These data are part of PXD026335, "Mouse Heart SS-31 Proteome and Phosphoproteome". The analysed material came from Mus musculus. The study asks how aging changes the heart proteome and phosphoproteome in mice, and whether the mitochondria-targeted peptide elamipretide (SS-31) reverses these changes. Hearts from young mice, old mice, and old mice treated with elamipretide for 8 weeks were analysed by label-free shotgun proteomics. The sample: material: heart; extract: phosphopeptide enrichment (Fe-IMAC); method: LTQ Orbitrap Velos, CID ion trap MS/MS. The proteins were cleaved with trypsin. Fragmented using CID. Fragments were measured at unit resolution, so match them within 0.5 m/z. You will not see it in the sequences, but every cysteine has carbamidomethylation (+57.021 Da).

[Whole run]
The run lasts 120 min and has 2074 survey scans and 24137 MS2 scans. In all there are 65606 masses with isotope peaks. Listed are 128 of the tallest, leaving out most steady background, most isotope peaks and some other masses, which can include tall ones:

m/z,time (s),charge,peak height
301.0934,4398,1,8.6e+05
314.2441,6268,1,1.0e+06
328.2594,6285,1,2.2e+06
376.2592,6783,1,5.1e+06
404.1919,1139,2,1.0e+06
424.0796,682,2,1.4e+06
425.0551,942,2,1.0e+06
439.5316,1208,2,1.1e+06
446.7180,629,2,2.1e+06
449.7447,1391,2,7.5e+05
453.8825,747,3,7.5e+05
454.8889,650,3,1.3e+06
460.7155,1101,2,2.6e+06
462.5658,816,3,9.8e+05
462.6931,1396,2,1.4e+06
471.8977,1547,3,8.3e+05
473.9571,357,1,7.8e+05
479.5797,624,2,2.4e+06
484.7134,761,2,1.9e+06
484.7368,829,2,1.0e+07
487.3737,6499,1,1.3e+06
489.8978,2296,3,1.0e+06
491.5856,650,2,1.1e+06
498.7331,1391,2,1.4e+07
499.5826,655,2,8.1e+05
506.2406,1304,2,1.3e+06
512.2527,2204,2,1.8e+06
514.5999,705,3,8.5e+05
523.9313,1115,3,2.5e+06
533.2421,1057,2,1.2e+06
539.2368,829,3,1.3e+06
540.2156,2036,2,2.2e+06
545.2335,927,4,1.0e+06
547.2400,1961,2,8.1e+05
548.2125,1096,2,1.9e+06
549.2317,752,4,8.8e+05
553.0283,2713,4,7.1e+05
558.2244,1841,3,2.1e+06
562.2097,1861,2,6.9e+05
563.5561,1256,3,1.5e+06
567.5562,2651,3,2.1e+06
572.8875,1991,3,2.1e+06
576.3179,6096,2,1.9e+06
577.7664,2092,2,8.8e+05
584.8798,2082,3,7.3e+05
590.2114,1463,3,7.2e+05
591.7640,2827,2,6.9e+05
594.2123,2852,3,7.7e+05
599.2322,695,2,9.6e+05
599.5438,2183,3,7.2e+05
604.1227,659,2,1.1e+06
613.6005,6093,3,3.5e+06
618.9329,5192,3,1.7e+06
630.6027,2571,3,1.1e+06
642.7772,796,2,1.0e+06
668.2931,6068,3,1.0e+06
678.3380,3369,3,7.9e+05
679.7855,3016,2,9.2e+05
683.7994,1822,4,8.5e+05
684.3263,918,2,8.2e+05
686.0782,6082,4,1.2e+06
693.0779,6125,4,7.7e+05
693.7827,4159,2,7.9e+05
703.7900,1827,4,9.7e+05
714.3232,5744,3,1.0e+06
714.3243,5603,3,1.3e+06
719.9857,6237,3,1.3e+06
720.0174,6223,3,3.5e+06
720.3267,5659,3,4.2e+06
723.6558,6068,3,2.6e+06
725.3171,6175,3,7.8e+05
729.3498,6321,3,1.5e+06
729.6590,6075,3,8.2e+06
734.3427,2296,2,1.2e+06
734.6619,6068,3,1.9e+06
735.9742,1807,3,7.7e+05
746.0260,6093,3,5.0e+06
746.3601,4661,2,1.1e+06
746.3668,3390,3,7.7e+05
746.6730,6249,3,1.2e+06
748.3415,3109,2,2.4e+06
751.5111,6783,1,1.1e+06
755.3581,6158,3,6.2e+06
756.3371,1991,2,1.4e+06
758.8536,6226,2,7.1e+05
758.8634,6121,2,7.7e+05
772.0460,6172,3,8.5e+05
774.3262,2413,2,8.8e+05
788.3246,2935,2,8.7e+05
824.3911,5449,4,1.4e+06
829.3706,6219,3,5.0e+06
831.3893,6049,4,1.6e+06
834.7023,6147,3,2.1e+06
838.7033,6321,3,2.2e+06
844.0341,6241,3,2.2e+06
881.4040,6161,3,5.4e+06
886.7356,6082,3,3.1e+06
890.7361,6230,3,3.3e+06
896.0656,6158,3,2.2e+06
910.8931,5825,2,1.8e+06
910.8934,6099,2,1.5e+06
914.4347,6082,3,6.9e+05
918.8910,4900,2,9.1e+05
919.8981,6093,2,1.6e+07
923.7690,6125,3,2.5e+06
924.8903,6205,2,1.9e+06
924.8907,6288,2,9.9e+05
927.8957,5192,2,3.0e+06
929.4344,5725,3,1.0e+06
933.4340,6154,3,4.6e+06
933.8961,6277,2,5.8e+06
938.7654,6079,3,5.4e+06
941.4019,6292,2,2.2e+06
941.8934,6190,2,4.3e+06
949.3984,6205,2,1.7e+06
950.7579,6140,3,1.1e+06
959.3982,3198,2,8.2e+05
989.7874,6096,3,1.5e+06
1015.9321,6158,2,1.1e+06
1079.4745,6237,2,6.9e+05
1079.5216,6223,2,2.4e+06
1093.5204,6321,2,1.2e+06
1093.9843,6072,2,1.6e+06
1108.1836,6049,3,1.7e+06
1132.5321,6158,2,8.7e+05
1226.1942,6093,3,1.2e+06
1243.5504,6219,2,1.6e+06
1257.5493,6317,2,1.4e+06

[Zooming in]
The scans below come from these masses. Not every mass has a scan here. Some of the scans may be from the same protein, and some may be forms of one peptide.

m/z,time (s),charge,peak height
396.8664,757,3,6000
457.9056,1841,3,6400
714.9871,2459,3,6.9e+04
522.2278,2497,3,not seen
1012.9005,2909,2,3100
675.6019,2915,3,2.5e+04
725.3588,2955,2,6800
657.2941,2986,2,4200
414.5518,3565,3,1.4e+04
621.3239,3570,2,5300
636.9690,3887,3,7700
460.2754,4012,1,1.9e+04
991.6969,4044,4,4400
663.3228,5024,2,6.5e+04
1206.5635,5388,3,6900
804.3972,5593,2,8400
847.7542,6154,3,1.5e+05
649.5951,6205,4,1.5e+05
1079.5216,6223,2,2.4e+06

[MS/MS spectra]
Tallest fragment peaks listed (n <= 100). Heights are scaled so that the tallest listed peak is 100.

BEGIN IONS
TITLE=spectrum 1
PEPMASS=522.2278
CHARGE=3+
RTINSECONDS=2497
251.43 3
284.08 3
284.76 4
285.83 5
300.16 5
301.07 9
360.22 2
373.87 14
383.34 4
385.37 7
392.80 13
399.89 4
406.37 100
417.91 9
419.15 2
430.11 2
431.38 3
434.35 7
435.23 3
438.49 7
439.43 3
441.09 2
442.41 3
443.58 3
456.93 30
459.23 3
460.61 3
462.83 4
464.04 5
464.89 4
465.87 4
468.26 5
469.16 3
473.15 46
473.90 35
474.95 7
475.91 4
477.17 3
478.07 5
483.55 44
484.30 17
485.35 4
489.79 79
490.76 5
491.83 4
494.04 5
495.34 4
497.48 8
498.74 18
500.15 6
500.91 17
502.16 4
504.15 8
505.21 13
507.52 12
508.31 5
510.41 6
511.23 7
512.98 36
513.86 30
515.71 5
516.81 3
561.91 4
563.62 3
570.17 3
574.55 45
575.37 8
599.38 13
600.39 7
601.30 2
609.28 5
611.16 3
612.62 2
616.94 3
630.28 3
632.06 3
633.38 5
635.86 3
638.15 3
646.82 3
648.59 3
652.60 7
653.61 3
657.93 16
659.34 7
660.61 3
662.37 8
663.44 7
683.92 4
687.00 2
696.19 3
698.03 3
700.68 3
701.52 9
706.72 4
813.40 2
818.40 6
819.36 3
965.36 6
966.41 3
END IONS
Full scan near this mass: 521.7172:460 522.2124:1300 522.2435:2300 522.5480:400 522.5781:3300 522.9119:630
Candidates, best first: unknown

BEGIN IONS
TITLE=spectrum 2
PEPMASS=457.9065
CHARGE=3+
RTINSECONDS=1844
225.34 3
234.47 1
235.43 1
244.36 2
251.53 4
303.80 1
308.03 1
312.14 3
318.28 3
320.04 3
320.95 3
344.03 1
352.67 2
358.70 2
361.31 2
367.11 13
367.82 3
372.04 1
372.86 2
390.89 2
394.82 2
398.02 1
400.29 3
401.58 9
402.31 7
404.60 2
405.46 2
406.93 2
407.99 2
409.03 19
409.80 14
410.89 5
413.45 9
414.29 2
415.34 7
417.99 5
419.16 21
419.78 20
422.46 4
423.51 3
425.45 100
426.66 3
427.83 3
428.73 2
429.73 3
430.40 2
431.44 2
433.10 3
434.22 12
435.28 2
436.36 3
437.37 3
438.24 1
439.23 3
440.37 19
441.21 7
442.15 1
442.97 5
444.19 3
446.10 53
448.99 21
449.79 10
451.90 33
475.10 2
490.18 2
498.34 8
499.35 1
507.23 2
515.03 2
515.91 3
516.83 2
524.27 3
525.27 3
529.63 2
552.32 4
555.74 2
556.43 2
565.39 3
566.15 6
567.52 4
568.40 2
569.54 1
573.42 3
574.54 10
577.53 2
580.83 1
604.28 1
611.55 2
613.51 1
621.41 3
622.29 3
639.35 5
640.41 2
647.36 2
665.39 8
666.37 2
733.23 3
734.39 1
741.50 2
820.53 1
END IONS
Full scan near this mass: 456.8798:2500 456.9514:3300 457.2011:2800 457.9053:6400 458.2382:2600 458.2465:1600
Candidates, best first:
#1 SHTLLSPS[+79.9663]PKPK	98%
Interpreted peaks: y(6)^2+ 367.11, y(10)^2+ 574.54, b(4) 439.23, b(5) +L 552.32, b(6) +S 639.35, b(10)-98^2+ 515.91, parent-98^3+ 425.45, b(6) iso1 640.41

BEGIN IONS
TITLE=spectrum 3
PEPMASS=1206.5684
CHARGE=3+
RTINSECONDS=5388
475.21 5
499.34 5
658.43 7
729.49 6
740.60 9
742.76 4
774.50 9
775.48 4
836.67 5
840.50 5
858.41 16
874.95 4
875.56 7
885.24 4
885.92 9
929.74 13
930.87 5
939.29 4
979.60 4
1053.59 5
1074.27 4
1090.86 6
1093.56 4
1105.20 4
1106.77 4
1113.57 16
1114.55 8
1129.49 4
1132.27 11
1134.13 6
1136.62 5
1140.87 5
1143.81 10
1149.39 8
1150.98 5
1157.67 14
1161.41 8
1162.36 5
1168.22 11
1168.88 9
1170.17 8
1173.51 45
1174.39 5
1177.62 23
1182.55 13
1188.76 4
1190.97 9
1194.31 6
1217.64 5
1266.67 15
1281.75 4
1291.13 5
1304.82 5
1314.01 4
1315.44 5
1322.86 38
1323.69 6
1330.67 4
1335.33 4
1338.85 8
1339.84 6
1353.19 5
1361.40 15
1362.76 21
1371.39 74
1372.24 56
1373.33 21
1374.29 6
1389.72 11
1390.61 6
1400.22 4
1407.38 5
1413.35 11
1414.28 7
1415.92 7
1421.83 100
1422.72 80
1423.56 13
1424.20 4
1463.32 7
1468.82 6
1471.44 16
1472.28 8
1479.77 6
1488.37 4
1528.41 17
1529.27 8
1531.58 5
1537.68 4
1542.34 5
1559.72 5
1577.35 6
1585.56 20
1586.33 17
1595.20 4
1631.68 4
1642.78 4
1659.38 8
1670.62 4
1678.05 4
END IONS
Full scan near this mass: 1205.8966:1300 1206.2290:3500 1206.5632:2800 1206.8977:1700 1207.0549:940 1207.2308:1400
Candidates, best first:
#1 VAEFNNVTPLSEEEVTSVKDM[+15.9949]S[+79.9663]PSAETEAPLAK as its M+2 isotope	98%
Interpreted peaks: y(5) 499.34, y(8) +ETE 858.41, y(11) +PSA 1113.57, y(15) 1670.62, y(18)^2+ +TSV 979.60, y(20)^2+ +EV 1093.56, y(24)^2+ 1322.86, y(25)^2+ +P 1371.39, y(26)^2+ +T 1421.83, y(27)^2+ +V 1471.44, y(28)^2+ +N 1528.41, b(7) 774.50, b(8) +T 875.56, b(14) 1559.72, b(21)^2+ 1168.88, y(8)-18 840.50, y(12)-98 1182.55, b(25)-98^2+ 1330.67, y(29)^2+ or b(29)-18^2+ 1585.56, parent-98^3+ 1173.51, b(7) iso1 775.48, y(11) iso1 1114.55

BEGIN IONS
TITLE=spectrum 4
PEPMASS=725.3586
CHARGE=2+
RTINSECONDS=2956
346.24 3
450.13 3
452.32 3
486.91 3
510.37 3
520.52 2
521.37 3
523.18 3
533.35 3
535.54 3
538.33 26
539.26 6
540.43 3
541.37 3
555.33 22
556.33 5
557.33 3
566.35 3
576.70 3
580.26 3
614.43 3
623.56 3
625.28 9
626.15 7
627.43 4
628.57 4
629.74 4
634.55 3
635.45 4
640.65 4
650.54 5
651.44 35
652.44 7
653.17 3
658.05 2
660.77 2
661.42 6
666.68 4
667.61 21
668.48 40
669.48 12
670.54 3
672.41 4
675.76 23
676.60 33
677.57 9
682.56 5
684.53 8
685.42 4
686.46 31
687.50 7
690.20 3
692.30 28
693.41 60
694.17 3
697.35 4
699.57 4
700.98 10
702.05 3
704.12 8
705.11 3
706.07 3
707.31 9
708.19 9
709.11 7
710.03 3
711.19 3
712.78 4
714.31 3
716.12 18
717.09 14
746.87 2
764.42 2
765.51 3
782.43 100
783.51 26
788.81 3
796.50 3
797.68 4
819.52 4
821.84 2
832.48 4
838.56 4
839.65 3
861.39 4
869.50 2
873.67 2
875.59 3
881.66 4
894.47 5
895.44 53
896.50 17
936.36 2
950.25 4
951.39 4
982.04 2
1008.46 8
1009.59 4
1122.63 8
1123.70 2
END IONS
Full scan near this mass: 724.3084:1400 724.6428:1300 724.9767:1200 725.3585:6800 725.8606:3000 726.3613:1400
Candidates, best first:
#1 GAAQNIIPAS[+79.9663]TGAAK	70%
#2 GAAQNIIPAST[+79.9663]GAAK	25%
Positional isomers that this scan does not fully resolve.
Interpreted peaks (top candidate): y(4) 346.24, y(8) 782.43, y(9) +I 895.44, y(10) +I 1008.46, y(11) +N 1122.63, b(6) 555.33, b(7) +I 668.48, b(8) +P 765.51, y(8)-98 684.53, y(8)-18 764.42, b(6)-17 538.33, b(7)-17 651.44, b(9)-17 819.52, parent-98^2+ 676.60, b(6)-17 iso1 539.26, b(6) iso1 556.33, b(7)-17 iso1 652.44, b(7) iso1 669.48, y(8) iso1 783.51, y(9) iso1 896.50, y(10) iso1 1009.59, y(11) iso1 1123.70

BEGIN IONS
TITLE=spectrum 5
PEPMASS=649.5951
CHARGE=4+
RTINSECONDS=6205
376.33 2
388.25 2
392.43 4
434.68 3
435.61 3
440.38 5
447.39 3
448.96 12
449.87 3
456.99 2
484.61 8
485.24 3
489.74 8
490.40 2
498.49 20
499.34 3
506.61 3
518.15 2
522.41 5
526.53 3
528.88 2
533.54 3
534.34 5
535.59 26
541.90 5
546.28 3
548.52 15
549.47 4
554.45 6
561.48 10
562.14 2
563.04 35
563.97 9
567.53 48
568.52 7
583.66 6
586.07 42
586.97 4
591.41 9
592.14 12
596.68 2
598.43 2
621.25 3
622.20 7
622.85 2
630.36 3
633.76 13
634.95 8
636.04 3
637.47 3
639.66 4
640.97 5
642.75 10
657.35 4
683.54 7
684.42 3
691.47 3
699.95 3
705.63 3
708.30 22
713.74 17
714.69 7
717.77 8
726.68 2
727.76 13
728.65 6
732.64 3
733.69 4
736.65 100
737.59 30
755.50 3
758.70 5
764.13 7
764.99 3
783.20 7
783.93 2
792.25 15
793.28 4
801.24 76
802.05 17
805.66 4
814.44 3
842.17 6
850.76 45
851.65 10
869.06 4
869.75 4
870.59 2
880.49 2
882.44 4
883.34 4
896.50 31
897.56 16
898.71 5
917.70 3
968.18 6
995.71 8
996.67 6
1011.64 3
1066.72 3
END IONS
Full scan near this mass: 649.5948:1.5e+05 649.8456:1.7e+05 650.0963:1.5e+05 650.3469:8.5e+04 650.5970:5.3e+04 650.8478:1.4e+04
Candidates, best first:
#1 VIHDNFGIVEGLMTTVHAITATQK	99%
Interpreted peaks: y(3) +TQK 376.33, y(5) +TA 548.52, y(10)^2+ 535.59, y(11)^2+ +T 586.07, y(14)^2+ +GLM 736.65, y(15)^2+ +E 801.24, y(16)^2+ +V 850.76, y(16)^3+ 567.53, b(8) 896.50, b(8)^2+ 448.96, b(9) +V 995.71, b(9)^2+ 498.49, b(10)^2+ +E 563.04, b(11)^2+ +G 591.41, b(13)^2+ +LM 713.74, b(6)-18 or y(13)^2+ 708.30, y(5) iso1 549.47, b(8) iso1 897.56, b(9) iso1 996.67

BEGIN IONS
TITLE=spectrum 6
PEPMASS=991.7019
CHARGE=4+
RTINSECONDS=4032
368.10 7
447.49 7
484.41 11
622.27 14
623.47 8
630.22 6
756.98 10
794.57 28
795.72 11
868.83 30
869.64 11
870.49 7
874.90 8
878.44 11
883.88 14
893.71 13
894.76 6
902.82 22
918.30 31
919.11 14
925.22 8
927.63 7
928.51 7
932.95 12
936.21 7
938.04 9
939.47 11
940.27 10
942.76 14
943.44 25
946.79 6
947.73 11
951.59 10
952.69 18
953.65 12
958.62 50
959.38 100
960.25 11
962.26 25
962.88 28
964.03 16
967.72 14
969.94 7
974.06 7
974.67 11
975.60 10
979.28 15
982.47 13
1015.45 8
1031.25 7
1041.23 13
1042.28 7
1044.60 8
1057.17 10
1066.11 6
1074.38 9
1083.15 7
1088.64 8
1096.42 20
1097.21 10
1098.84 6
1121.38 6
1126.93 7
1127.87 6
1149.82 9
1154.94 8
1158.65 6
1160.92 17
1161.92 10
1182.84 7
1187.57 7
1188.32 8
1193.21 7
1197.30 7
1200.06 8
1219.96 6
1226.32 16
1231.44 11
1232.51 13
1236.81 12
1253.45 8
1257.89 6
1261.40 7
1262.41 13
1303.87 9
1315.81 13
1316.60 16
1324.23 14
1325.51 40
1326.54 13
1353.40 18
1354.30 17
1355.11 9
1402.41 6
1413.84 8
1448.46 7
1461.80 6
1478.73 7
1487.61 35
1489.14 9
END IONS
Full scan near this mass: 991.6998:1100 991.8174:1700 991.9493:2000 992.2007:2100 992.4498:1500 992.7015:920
Candidates, best first: unidentified

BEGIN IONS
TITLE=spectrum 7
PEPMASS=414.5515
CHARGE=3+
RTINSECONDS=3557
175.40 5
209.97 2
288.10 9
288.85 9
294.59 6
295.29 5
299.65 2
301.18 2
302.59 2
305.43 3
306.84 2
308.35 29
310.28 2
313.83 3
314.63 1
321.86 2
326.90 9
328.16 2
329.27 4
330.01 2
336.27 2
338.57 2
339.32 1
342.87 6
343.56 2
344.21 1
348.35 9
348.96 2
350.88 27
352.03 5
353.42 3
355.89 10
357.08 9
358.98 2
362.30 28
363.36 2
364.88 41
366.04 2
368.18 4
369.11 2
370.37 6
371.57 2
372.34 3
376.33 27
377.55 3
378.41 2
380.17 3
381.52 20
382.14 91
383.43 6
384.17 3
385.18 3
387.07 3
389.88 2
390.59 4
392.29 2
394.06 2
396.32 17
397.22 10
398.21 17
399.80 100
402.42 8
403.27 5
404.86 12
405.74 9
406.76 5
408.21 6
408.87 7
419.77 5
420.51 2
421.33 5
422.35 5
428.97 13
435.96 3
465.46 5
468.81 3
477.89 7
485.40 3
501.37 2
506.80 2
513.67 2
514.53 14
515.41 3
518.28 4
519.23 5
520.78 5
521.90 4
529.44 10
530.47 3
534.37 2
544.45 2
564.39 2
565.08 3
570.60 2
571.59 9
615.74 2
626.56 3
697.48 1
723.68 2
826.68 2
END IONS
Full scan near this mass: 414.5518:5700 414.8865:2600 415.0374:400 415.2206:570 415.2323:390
Candidates, best first:
#1 TLHS[+79.9663]PPLQLR	98%
Interpreted peaks: y(2) +LR 288.10, y(4) +LQ 529.44, y(6)^2+ +PP 362.30, y(8)^2+ +HS[+79.9663] 514.53, b(4) 519.23, y(3)-18 398.21, b(5)-98 518.28, b(6)-98^2+ 308.35, b(7)-98^2+ 364.88, b(7)-18^2+ 404.86, b(8)-98^2+ 428.97, b(9)-98^2+ 485.40, b(6)-18^2+ or y(9)-98^3+ 348.35, parent-98^3+ 382.14, y(4) iso1 530.47

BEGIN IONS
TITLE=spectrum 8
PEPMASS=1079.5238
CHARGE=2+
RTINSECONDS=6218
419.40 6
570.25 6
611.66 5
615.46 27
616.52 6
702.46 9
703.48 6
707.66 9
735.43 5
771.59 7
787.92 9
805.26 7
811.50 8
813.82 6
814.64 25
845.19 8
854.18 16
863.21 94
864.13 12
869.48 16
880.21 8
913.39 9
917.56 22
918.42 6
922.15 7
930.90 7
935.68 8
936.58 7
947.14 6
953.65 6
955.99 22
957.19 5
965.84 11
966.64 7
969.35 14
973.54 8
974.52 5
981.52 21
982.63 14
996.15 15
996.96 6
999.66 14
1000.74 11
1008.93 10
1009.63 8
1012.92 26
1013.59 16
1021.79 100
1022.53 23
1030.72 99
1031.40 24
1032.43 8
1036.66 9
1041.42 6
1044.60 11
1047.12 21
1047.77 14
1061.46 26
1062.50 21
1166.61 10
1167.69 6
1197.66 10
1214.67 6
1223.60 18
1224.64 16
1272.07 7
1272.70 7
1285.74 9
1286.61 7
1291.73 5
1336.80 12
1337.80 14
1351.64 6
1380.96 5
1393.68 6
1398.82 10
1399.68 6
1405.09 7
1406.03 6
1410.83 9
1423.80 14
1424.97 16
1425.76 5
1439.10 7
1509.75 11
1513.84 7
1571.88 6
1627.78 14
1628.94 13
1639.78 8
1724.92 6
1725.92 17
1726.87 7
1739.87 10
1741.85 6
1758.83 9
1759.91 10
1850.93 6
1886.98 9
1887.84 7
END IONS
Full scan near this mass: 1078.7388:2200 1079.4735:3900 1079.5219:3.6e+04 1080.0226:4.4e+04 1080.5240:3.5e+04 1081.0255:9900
Candidates, best first:
#1 TFGGAPGFSLGS[+79.9663]PLSSPVFPR	75%
#2 TFGGAPGFSLGSPLS[+79.9663]SPVFPR	10%
#3 TFGGAPGFSLGSPLSS[+79.9663]PVFPR	10%
Positional isomers that this scan does not fully resolve.
Interpreted peaks (top candidate): y(3) +FPR 419.40, y(5) +PV 615.46, y(6) +S 702.46, y(9) +PLS 999.66, y(10) +S[+79.9663] 1166.61, y(11) +G 1223.60, y(12) +L 1336.80, y(13) +S 1423.80, y(15) +GF 1627.78, y(15)^2+ 814.64, y(16) +P 1724.92, y(16)^2+ 863.21, b(8) 735.43, b(10) +SL 935.68, b(18) 1739.87, b(19) +F 1886.98, y(7)-18 771.59, y(9)-18 981.52, b(7)-18 570.25, b(10)-18 917.56, b(12)-98 1061.46, b(14)-18 1351.64, parent-98^2+ 1030.72, y(5) iso1 616.52, b(10)-18 iso1 918.42, y(9)-18 iso1 982.63, y(9) iso1 1000.74, b(12)-98 iso1 1062.50, y(10) iso1 1167.69, y(11) iso1 1224.64, y(13) iso1 1424.97, y(15) iso1 1628.94, b(19) iso1 1887.84

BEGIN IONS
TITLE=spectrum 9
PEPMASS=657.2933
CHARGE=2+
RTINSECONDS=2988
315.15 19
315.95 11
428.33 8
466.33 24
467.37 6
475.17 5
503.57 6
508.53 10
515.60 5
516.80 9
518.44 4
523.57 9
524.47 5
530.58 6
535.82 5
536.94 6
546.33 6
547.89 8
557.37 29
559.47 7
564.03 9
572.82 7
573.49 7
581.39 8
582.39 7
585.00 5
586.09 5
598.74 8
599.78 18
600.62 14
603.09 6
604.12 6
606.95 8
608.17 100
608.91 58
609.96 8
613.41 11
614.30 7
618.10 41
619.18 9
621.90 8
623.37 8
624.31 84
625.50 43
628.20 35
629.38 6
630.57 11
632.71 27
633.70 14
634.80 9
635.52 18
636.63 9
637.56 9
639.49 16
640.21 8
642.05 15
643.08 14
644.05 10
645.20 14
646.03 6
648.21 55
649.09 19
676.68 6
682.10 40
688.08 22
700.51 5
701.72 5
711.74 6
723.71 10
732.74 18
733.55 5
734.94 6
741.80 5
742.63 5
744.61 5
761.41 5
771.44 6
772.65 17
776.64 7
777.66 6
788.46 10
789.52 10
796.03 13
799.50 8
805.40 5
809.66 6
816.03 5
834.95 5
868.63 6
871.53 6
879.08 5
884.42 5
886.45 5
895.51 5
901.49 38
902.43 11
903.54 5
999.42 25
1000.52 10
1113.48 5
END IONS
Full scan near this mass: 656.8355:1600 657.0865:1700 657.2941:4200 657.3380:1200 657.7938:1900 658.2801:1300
Candidates, best first:
#1 SLM[+15.9949]AS[+79.9663]DGQLPKA	35%
#2 something unlisted	65%
Interpreted peaks: y(3) +PKA 315.15, y(4) +L 428.33, y(6) +GQ 613.41, y(8) +S[+79.9663]D 895.51, y(10) +M[+15.9949]A 1113.48, y(10)^2+ 557.37, b(5) 586.09, b(8) +DGQ 886.45, b(9) +L 999.42, b(8)-98 788.46, b(9)-98 901.49, b(11)-98^2+ 564.03, parent-98^2+ 608.17, parent-18^2+ 648.21, b(9)-98 iso1 902.43, b(9) iso1 1000.52

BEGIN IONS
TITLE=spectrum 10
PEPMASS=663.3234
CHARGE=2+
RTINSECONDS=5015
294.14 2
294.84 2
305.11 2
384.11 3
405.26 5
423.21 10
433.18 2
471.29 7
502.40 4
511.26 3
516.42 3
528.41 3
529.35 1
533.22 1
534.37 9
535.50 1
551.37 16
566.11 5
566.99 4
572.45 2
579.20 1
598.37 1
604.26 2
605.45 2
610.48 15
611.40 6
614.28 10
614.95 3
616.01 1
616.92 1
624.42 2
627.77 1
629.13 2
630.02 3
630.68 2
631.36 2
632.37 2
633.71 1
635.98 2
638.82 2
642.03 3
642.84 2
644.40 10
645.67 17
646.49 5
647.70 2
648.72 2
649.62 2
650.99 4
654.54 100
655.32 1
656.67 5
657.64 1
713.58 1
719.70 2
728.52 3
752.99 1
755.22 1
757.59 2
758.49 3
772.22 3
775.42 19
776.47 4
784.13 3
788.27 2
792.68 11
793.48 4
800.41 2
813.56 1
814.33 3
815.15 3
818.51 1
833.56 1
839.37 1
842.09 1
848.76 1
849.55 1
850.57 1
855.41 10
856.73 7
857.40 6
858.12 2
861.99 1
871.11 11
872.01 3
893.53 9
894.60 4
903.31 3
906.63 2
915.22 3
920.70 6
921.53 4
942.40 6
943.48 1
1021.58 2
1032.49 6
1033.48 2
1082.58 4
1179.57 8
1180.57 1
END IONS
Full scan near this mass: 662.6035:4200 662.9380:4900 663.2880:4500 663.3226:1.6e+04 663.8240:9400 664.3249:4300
Candidates, best first:
#1 [+42.0106]-FDQTQIQEFK	85%
#2 something unlisted	15%
Interpreted peaks: y(2) +FK 294.14, y(3) +E 423.21, y(4) +Q 551.37, y(7) +TQI 893.53, y(8) +Q 1021.58, b(6) 775.42, b(8) +QE 1032.49, b(9) +F 1179.57, b(5)-18 644.40, b(4) or y(4)-17 534.37, parent-18^2+ 654.54, b(6) iso1 776.47, y(7) iso1 894.60, b(8) iso1 1033.48, b(9) iso1 1180.57

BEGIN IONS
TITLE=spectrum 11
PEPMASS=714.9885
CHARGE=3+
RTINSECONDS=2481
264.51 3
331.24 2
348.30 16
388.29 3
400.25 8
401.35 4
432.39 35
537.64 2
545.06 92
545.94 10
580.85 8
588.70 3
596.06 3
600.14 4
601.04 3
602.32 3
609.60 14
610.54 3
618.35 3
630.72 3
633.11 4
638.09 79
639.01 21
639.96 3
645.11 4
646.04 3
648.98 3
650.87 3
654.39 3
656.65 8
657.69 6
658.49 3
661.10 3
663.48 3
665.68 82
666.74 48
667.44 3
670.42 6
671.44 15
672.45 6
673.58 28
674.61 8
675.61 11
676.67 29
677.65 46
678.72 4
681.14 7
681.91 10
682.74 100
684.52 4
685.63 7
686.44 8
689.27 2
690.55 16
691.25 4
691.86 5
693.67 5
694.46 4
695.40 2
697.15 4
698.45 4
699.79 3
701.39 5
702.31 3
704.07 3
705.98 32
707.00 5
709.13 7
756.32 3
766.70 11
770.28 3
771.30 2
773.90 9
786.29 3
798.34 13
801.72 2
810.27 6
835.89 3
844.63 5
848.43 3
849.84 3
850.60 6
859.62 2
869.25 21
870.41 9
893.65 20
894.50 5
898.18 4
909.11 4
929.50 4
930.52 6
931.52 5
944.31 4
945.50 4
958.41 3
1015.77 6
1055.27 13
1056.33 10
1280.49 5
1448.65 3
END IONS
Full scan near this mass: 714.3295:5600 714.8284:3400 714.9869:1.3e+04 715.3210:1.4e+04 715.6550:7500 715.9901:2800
Candidates, best first:
#1 [+42.0106]-ADESS[+79.9663]DAAGEPQPAPAPVRR	60%
#2 [+42.0106]-ADES[+79.9663]SDAAGEPQPAPAPVRR	40%
Positional isomers that this scan does not fully resolve.
Interpreted peaks (top candidate): y(2) +RR 331.24, y(6)^2+ 348.30, y(8)^2+ +PA 432.39, y(10)^2+ +PQ 545.06, y(11)^2+ +E 609.60, y(12)^2+ +G 638.09, y(13)^2+ +A 673.58, y(17)^2+ 893.65, y(19)^3+ +DE 677.65, b(7) 798.34, b(8) +A 869.25, b(10) +GE 1055.27, b(12) +PQ 1280.49, b(14) +PA 1448.65, y(17)-98^2+ 844.63, b(14)-98^2+ 675.61, y(15)^2+ or y(7) 766.70, parent-98^3+ 682.74, b(8) iso1 870.41, b(10) iso1 1056.33

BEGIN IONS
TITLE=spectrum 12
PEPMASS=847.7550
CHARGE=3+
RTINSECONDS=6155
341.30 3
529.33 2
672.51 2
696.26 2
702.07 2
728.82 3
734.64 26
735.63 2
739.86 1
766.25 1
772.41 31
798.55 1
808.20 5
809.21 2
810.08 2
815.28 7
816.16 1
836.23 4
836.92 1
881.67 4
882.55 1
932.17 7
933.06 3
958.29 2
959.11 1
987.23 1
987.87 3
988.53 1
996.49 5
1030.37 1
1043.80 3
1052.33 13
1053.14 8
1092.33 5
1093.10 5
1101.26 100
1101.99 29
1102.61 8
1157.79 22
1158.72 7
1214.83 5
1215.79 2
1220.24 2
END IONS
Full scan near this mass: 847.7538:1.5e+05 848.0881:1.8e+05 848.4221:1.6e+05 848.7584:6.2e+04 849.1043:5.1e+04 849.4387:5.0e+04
Candidates, best first:
#1 INLPIQTFSALNFRETS[+79.9663]PEQR	95%
Interpreted peaks: y(4) 529.33, y(11)^2+ 728.82, y(14)^2+ +FSA 881.67, y(15)^2+ +T 932.17, y(18)^2+ +PIQ 1101.26, y(18)^3+ 734.64, y(19)^2+ +L 1157.79, y(19)^3+ 772.41, y(20)^2+ +N 1214.83, b(3) +INL 341.30, y(18)-98^2+ or y(17)^2+ 1052.33, parent-98^3+ 815.28

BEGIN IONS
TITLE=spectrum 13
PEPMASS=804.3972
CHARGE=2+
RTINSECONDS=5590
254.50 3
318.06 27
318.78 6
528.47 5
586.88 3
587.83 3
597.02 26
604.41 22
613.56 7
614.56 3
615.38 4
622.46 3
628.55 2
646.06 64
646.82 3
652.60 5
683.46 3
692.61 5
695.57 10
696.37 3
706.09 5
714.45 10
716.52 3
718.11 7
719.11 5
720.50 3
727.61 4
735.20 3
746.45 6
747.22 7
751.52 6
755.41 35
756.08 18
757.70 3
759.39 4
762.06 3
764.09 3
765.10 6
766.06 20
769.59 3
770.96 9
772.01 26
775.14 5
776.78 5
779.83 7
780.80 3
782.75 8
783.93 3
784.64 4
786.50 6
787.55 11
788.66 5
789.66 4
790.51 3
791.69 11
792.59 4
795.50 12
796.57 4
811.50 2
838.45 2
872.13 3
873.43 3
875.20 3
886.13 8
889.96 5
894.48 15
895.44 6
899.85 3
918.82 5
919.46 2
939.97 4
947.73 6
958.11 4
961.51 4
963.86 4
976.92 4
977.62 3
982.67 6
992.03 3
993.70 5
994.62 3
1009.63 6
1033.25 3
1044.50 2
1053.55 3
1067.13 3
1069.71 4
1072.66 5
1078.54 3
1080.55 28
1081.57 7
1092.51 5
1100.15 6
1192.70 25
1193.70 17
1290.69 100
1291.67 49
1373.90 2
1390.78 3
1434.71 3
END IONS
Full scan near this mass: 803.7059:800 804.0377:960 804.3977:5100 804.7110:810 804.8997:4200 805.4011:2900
Candidates, best first:
#1 M[+15.9949]AVPISVS[+79.9663]NPDLLR	99%
Interpreted peaks: y(5) 613.56, y(6) +N 727.61, y(7) +S[+79.9663] 894.48, y(9) +SV 1080.55, y(11) +PI 1290.69, y(11)^2+ 646.06, y(12)^2+ +V 695.57, b(3) +M[+15.9949]AV 318.06, b(5) +PI 528.47, b(6) +S 615.38, b(7) +V 714.45, b(10) +S[+79.9663]NP 1092.51, y(9)-98 982.67, y(11)-98 1192.70, y(11)-98^2+ 597.02, parent-98^2+ 755.41, parent-18^2+ 795.50, y(5) iso1 614.56, y(9) iso1 1081.57, y(11) iso1 1291.67

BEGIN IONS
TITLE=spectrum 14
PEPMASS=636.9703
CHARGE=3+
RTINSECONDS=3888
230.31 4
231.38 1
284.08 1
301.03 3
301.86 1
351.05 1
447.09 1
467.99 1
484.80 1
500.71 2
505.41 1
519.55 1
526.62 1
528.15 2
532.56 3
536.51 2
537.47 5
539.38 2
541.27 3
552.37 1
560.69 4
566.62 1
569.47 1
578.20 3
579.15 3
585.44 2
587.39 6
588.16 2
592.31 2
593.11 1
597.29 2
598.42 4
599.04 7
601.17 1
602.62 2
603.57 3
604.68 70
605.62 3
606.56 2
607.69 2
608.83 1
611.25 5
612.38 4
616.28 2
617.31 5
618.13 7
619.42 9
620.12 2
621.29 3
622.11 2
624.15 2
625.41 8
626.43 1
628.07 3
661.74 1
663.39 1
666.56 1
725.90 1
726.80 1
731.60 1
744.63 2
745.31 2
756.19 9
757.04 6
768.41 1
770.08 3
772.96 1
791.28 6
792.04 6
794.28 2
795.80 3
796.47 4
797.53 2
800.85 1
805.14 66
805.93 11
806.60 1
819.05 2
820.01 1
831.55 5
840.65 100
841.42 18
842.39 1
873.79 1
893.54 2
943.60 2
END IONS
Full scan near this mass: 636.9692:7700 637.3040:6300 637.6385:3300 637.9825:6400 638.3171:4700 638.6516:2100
Candidates, best first:
#1 TQAPPT[+79.9663]PDKVQMTWTK	90%
Interpreted peaks: y(10)^2+ 617.31, y(13)^2+ +PPT[+79.9663] 805.14, y(14)^2+ +A 840.65, b(3) +TQA 301.03, b(6)-98 578.20, parent-98^3+ 604.68

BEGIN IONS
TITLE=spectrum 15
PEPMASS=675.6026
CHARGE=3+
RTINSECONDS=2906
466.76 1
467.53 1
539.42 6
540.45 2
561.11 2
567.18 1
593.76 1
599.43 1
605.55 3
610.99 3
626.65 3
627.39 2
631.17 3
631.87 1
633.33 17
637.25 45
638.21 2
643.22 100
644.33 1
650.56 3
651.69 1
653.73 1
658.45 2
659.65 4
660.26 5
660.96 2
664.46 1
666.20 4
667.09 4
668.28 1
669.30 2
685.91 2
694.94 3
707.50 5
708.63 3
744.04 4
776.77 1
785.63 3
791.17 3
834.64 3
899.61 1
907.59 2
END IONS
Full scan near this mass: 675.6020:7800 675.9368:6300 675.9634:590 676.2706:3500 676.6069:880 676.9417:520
Candidates, best first:
#1 ADES[+79.9663]S[+79.9663]DAAGEPQPAPAPVR	90%
Interpreted peaks: y(5) 539.42, y(7) +PA 707.50, y(13)^2+ 631.17, b(8) 907.59, b(5)-17 633.33, b(12)-98^2+ 610.99, b(14)-98^2+ 694.94, parent-98^3+ 643.22, y(5) iso1 540.45

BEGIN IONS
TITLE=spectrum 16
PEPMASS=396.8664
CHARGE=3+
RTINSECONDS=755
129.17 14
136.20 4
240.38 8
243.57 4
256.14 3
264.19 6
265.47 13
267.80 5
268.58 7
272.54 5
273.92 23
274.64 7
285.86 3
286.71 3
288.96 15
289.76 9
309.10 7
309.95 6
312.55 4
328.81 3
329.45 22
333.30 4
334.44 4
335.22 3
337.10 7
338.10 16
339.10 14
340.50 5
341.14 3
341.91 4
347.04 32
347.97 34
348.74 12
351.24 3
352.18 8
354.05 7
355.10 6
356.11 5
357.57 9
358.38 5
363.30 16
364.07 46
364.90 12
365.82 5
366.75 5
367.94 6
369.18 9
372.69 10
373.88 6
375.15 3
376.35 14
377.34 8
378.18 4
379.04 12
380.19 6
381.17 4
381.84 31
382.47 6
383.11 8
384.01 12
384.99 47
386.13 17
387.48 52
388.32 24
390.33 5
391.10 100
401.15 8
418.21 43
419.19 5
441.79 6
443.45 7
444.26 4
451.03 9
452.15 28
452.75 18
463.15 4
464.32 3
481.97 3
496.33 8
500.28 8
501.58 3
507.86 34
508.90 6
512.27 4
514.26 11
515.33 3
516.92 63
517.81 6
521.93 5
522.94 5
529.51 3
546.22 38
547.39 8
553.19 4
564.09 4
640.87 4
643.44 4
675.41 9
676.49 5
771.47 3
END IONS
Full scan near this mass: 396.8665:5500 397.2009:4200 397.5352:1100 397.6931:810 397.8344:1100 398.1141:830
Candidates, best first:
#1 [+27.9949]-KEDIEKENR	75%
#2 something unlisted	25%
Interpreted peaks: y(2) +NR 288.96, y(3) +E 418.21, y(4) +K 546.22, y(4)^2+ 273.92, y(5) +E 675.41, y(5)^2+ 338.10, y(7)^2+ +DI 452.15, y(8)^2+ +E 516.92, b(3) +[+27.9949]-KED 401.15, b(4) +I 514.26, b(7)^2+ +EKE 451.03, b(8)^2+ +N 507.86, b(3)-18 383.11, b(3)-17 384.01, a(1) 129.17, parent-18^3+ 391.10, y(3) iso1 419.19, b(4) iso1 515.33, y(4) iso1 547.39, y(5) iso1 676.49

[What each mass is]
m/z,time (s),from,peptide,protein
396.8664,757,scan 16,[+27.9949]-KEDIEKENR (uncertain),"Tnni3, if the peptide is right"
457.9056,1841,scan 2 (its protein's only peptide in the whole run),SHTLLSPS[+79.9663]PKPK,Kcnq1 (rests on one peptide)
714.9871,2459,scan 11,[+42.0106]-ADESS[+79.9663]DAAGEPQPAPAPVRR (site uncertain),Tnni3
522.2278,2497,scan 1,not assigned,-
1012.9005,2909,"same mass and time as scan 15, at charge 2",ADES[+79.9663]S[+79.9663]DAAGEPQPAPAPVR,Tnni3
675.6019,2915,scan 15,ADES[+79.9663]S[+79.9663]DAAGEPQPAPAPVR,Tnni3
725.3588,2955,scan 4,GAAQNIIPAS[+79.9663]TGAAK (site uncertain),Gapdh
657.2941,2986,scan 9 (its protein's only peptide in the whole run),SLM[+15.9949]AS[+79.9663]DGQLPKA (only a guess),"Sspn, if the peptide is right (rests on one peptide)"
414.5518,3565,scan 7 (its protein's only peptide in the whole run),TLHS[+79.9663]PPLQLR,Ppip5k1 (rests on one peptide)
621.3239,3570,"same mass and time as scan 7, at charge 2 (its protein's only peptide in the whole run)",TLHS[+79.9663]PPLQLR,Ppip5k1 (rests on one peptide)
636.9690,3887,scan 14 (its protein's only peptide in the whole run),TQAPPT[+79.9663]PDKVQMTWTK,Slc12a7 (rests on one peptide)
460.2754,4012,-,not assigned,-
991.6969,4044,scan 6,not assigned,-
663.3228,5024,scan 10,[+42.0106]-FDQTQIQEFK,Myl11
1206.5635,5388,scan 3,VAEFNNVTPLSEEEVTSVKDM[+15.9949]S[+79.9663]PSAETEAPLAK as its M+2 isotope,Map4
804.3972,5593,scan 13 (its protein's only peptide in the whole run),M[+15.9949]AVPISVS[+79.9663]NPDLLR,Acacb (rests on one peptide)
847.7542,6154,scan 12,INLPIQTFSALNFRETS[+79.9663]PEQR,Des
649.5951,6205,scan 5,VIHDNFGIVEGLMTTVHAITATQK,Gapdh
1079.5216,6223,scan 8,TFGGAPGFSLGS[+79.9663]PLSSPVFPR (site uncertain),Des

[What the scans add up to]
- Scans 4 and 5: 2 peptides of Glyceraldehyde-3-phosphate dehydrogenase (Gapdh, P16858). These scans cover residues 161-184 and 199-213 of its 333 residues.
- Scans 8 and 12: 2 peptides of Desmin (Des, P31001). These scans cover residues 17-37 and 415-435 of its 469 residues.
- Scans 11 and 15: 2 peptides of Troponin I, cardiac muscle (Tnni3, P48787). These scans cover residues 2-21 of its 211 residues. Scan 16 may belong here too.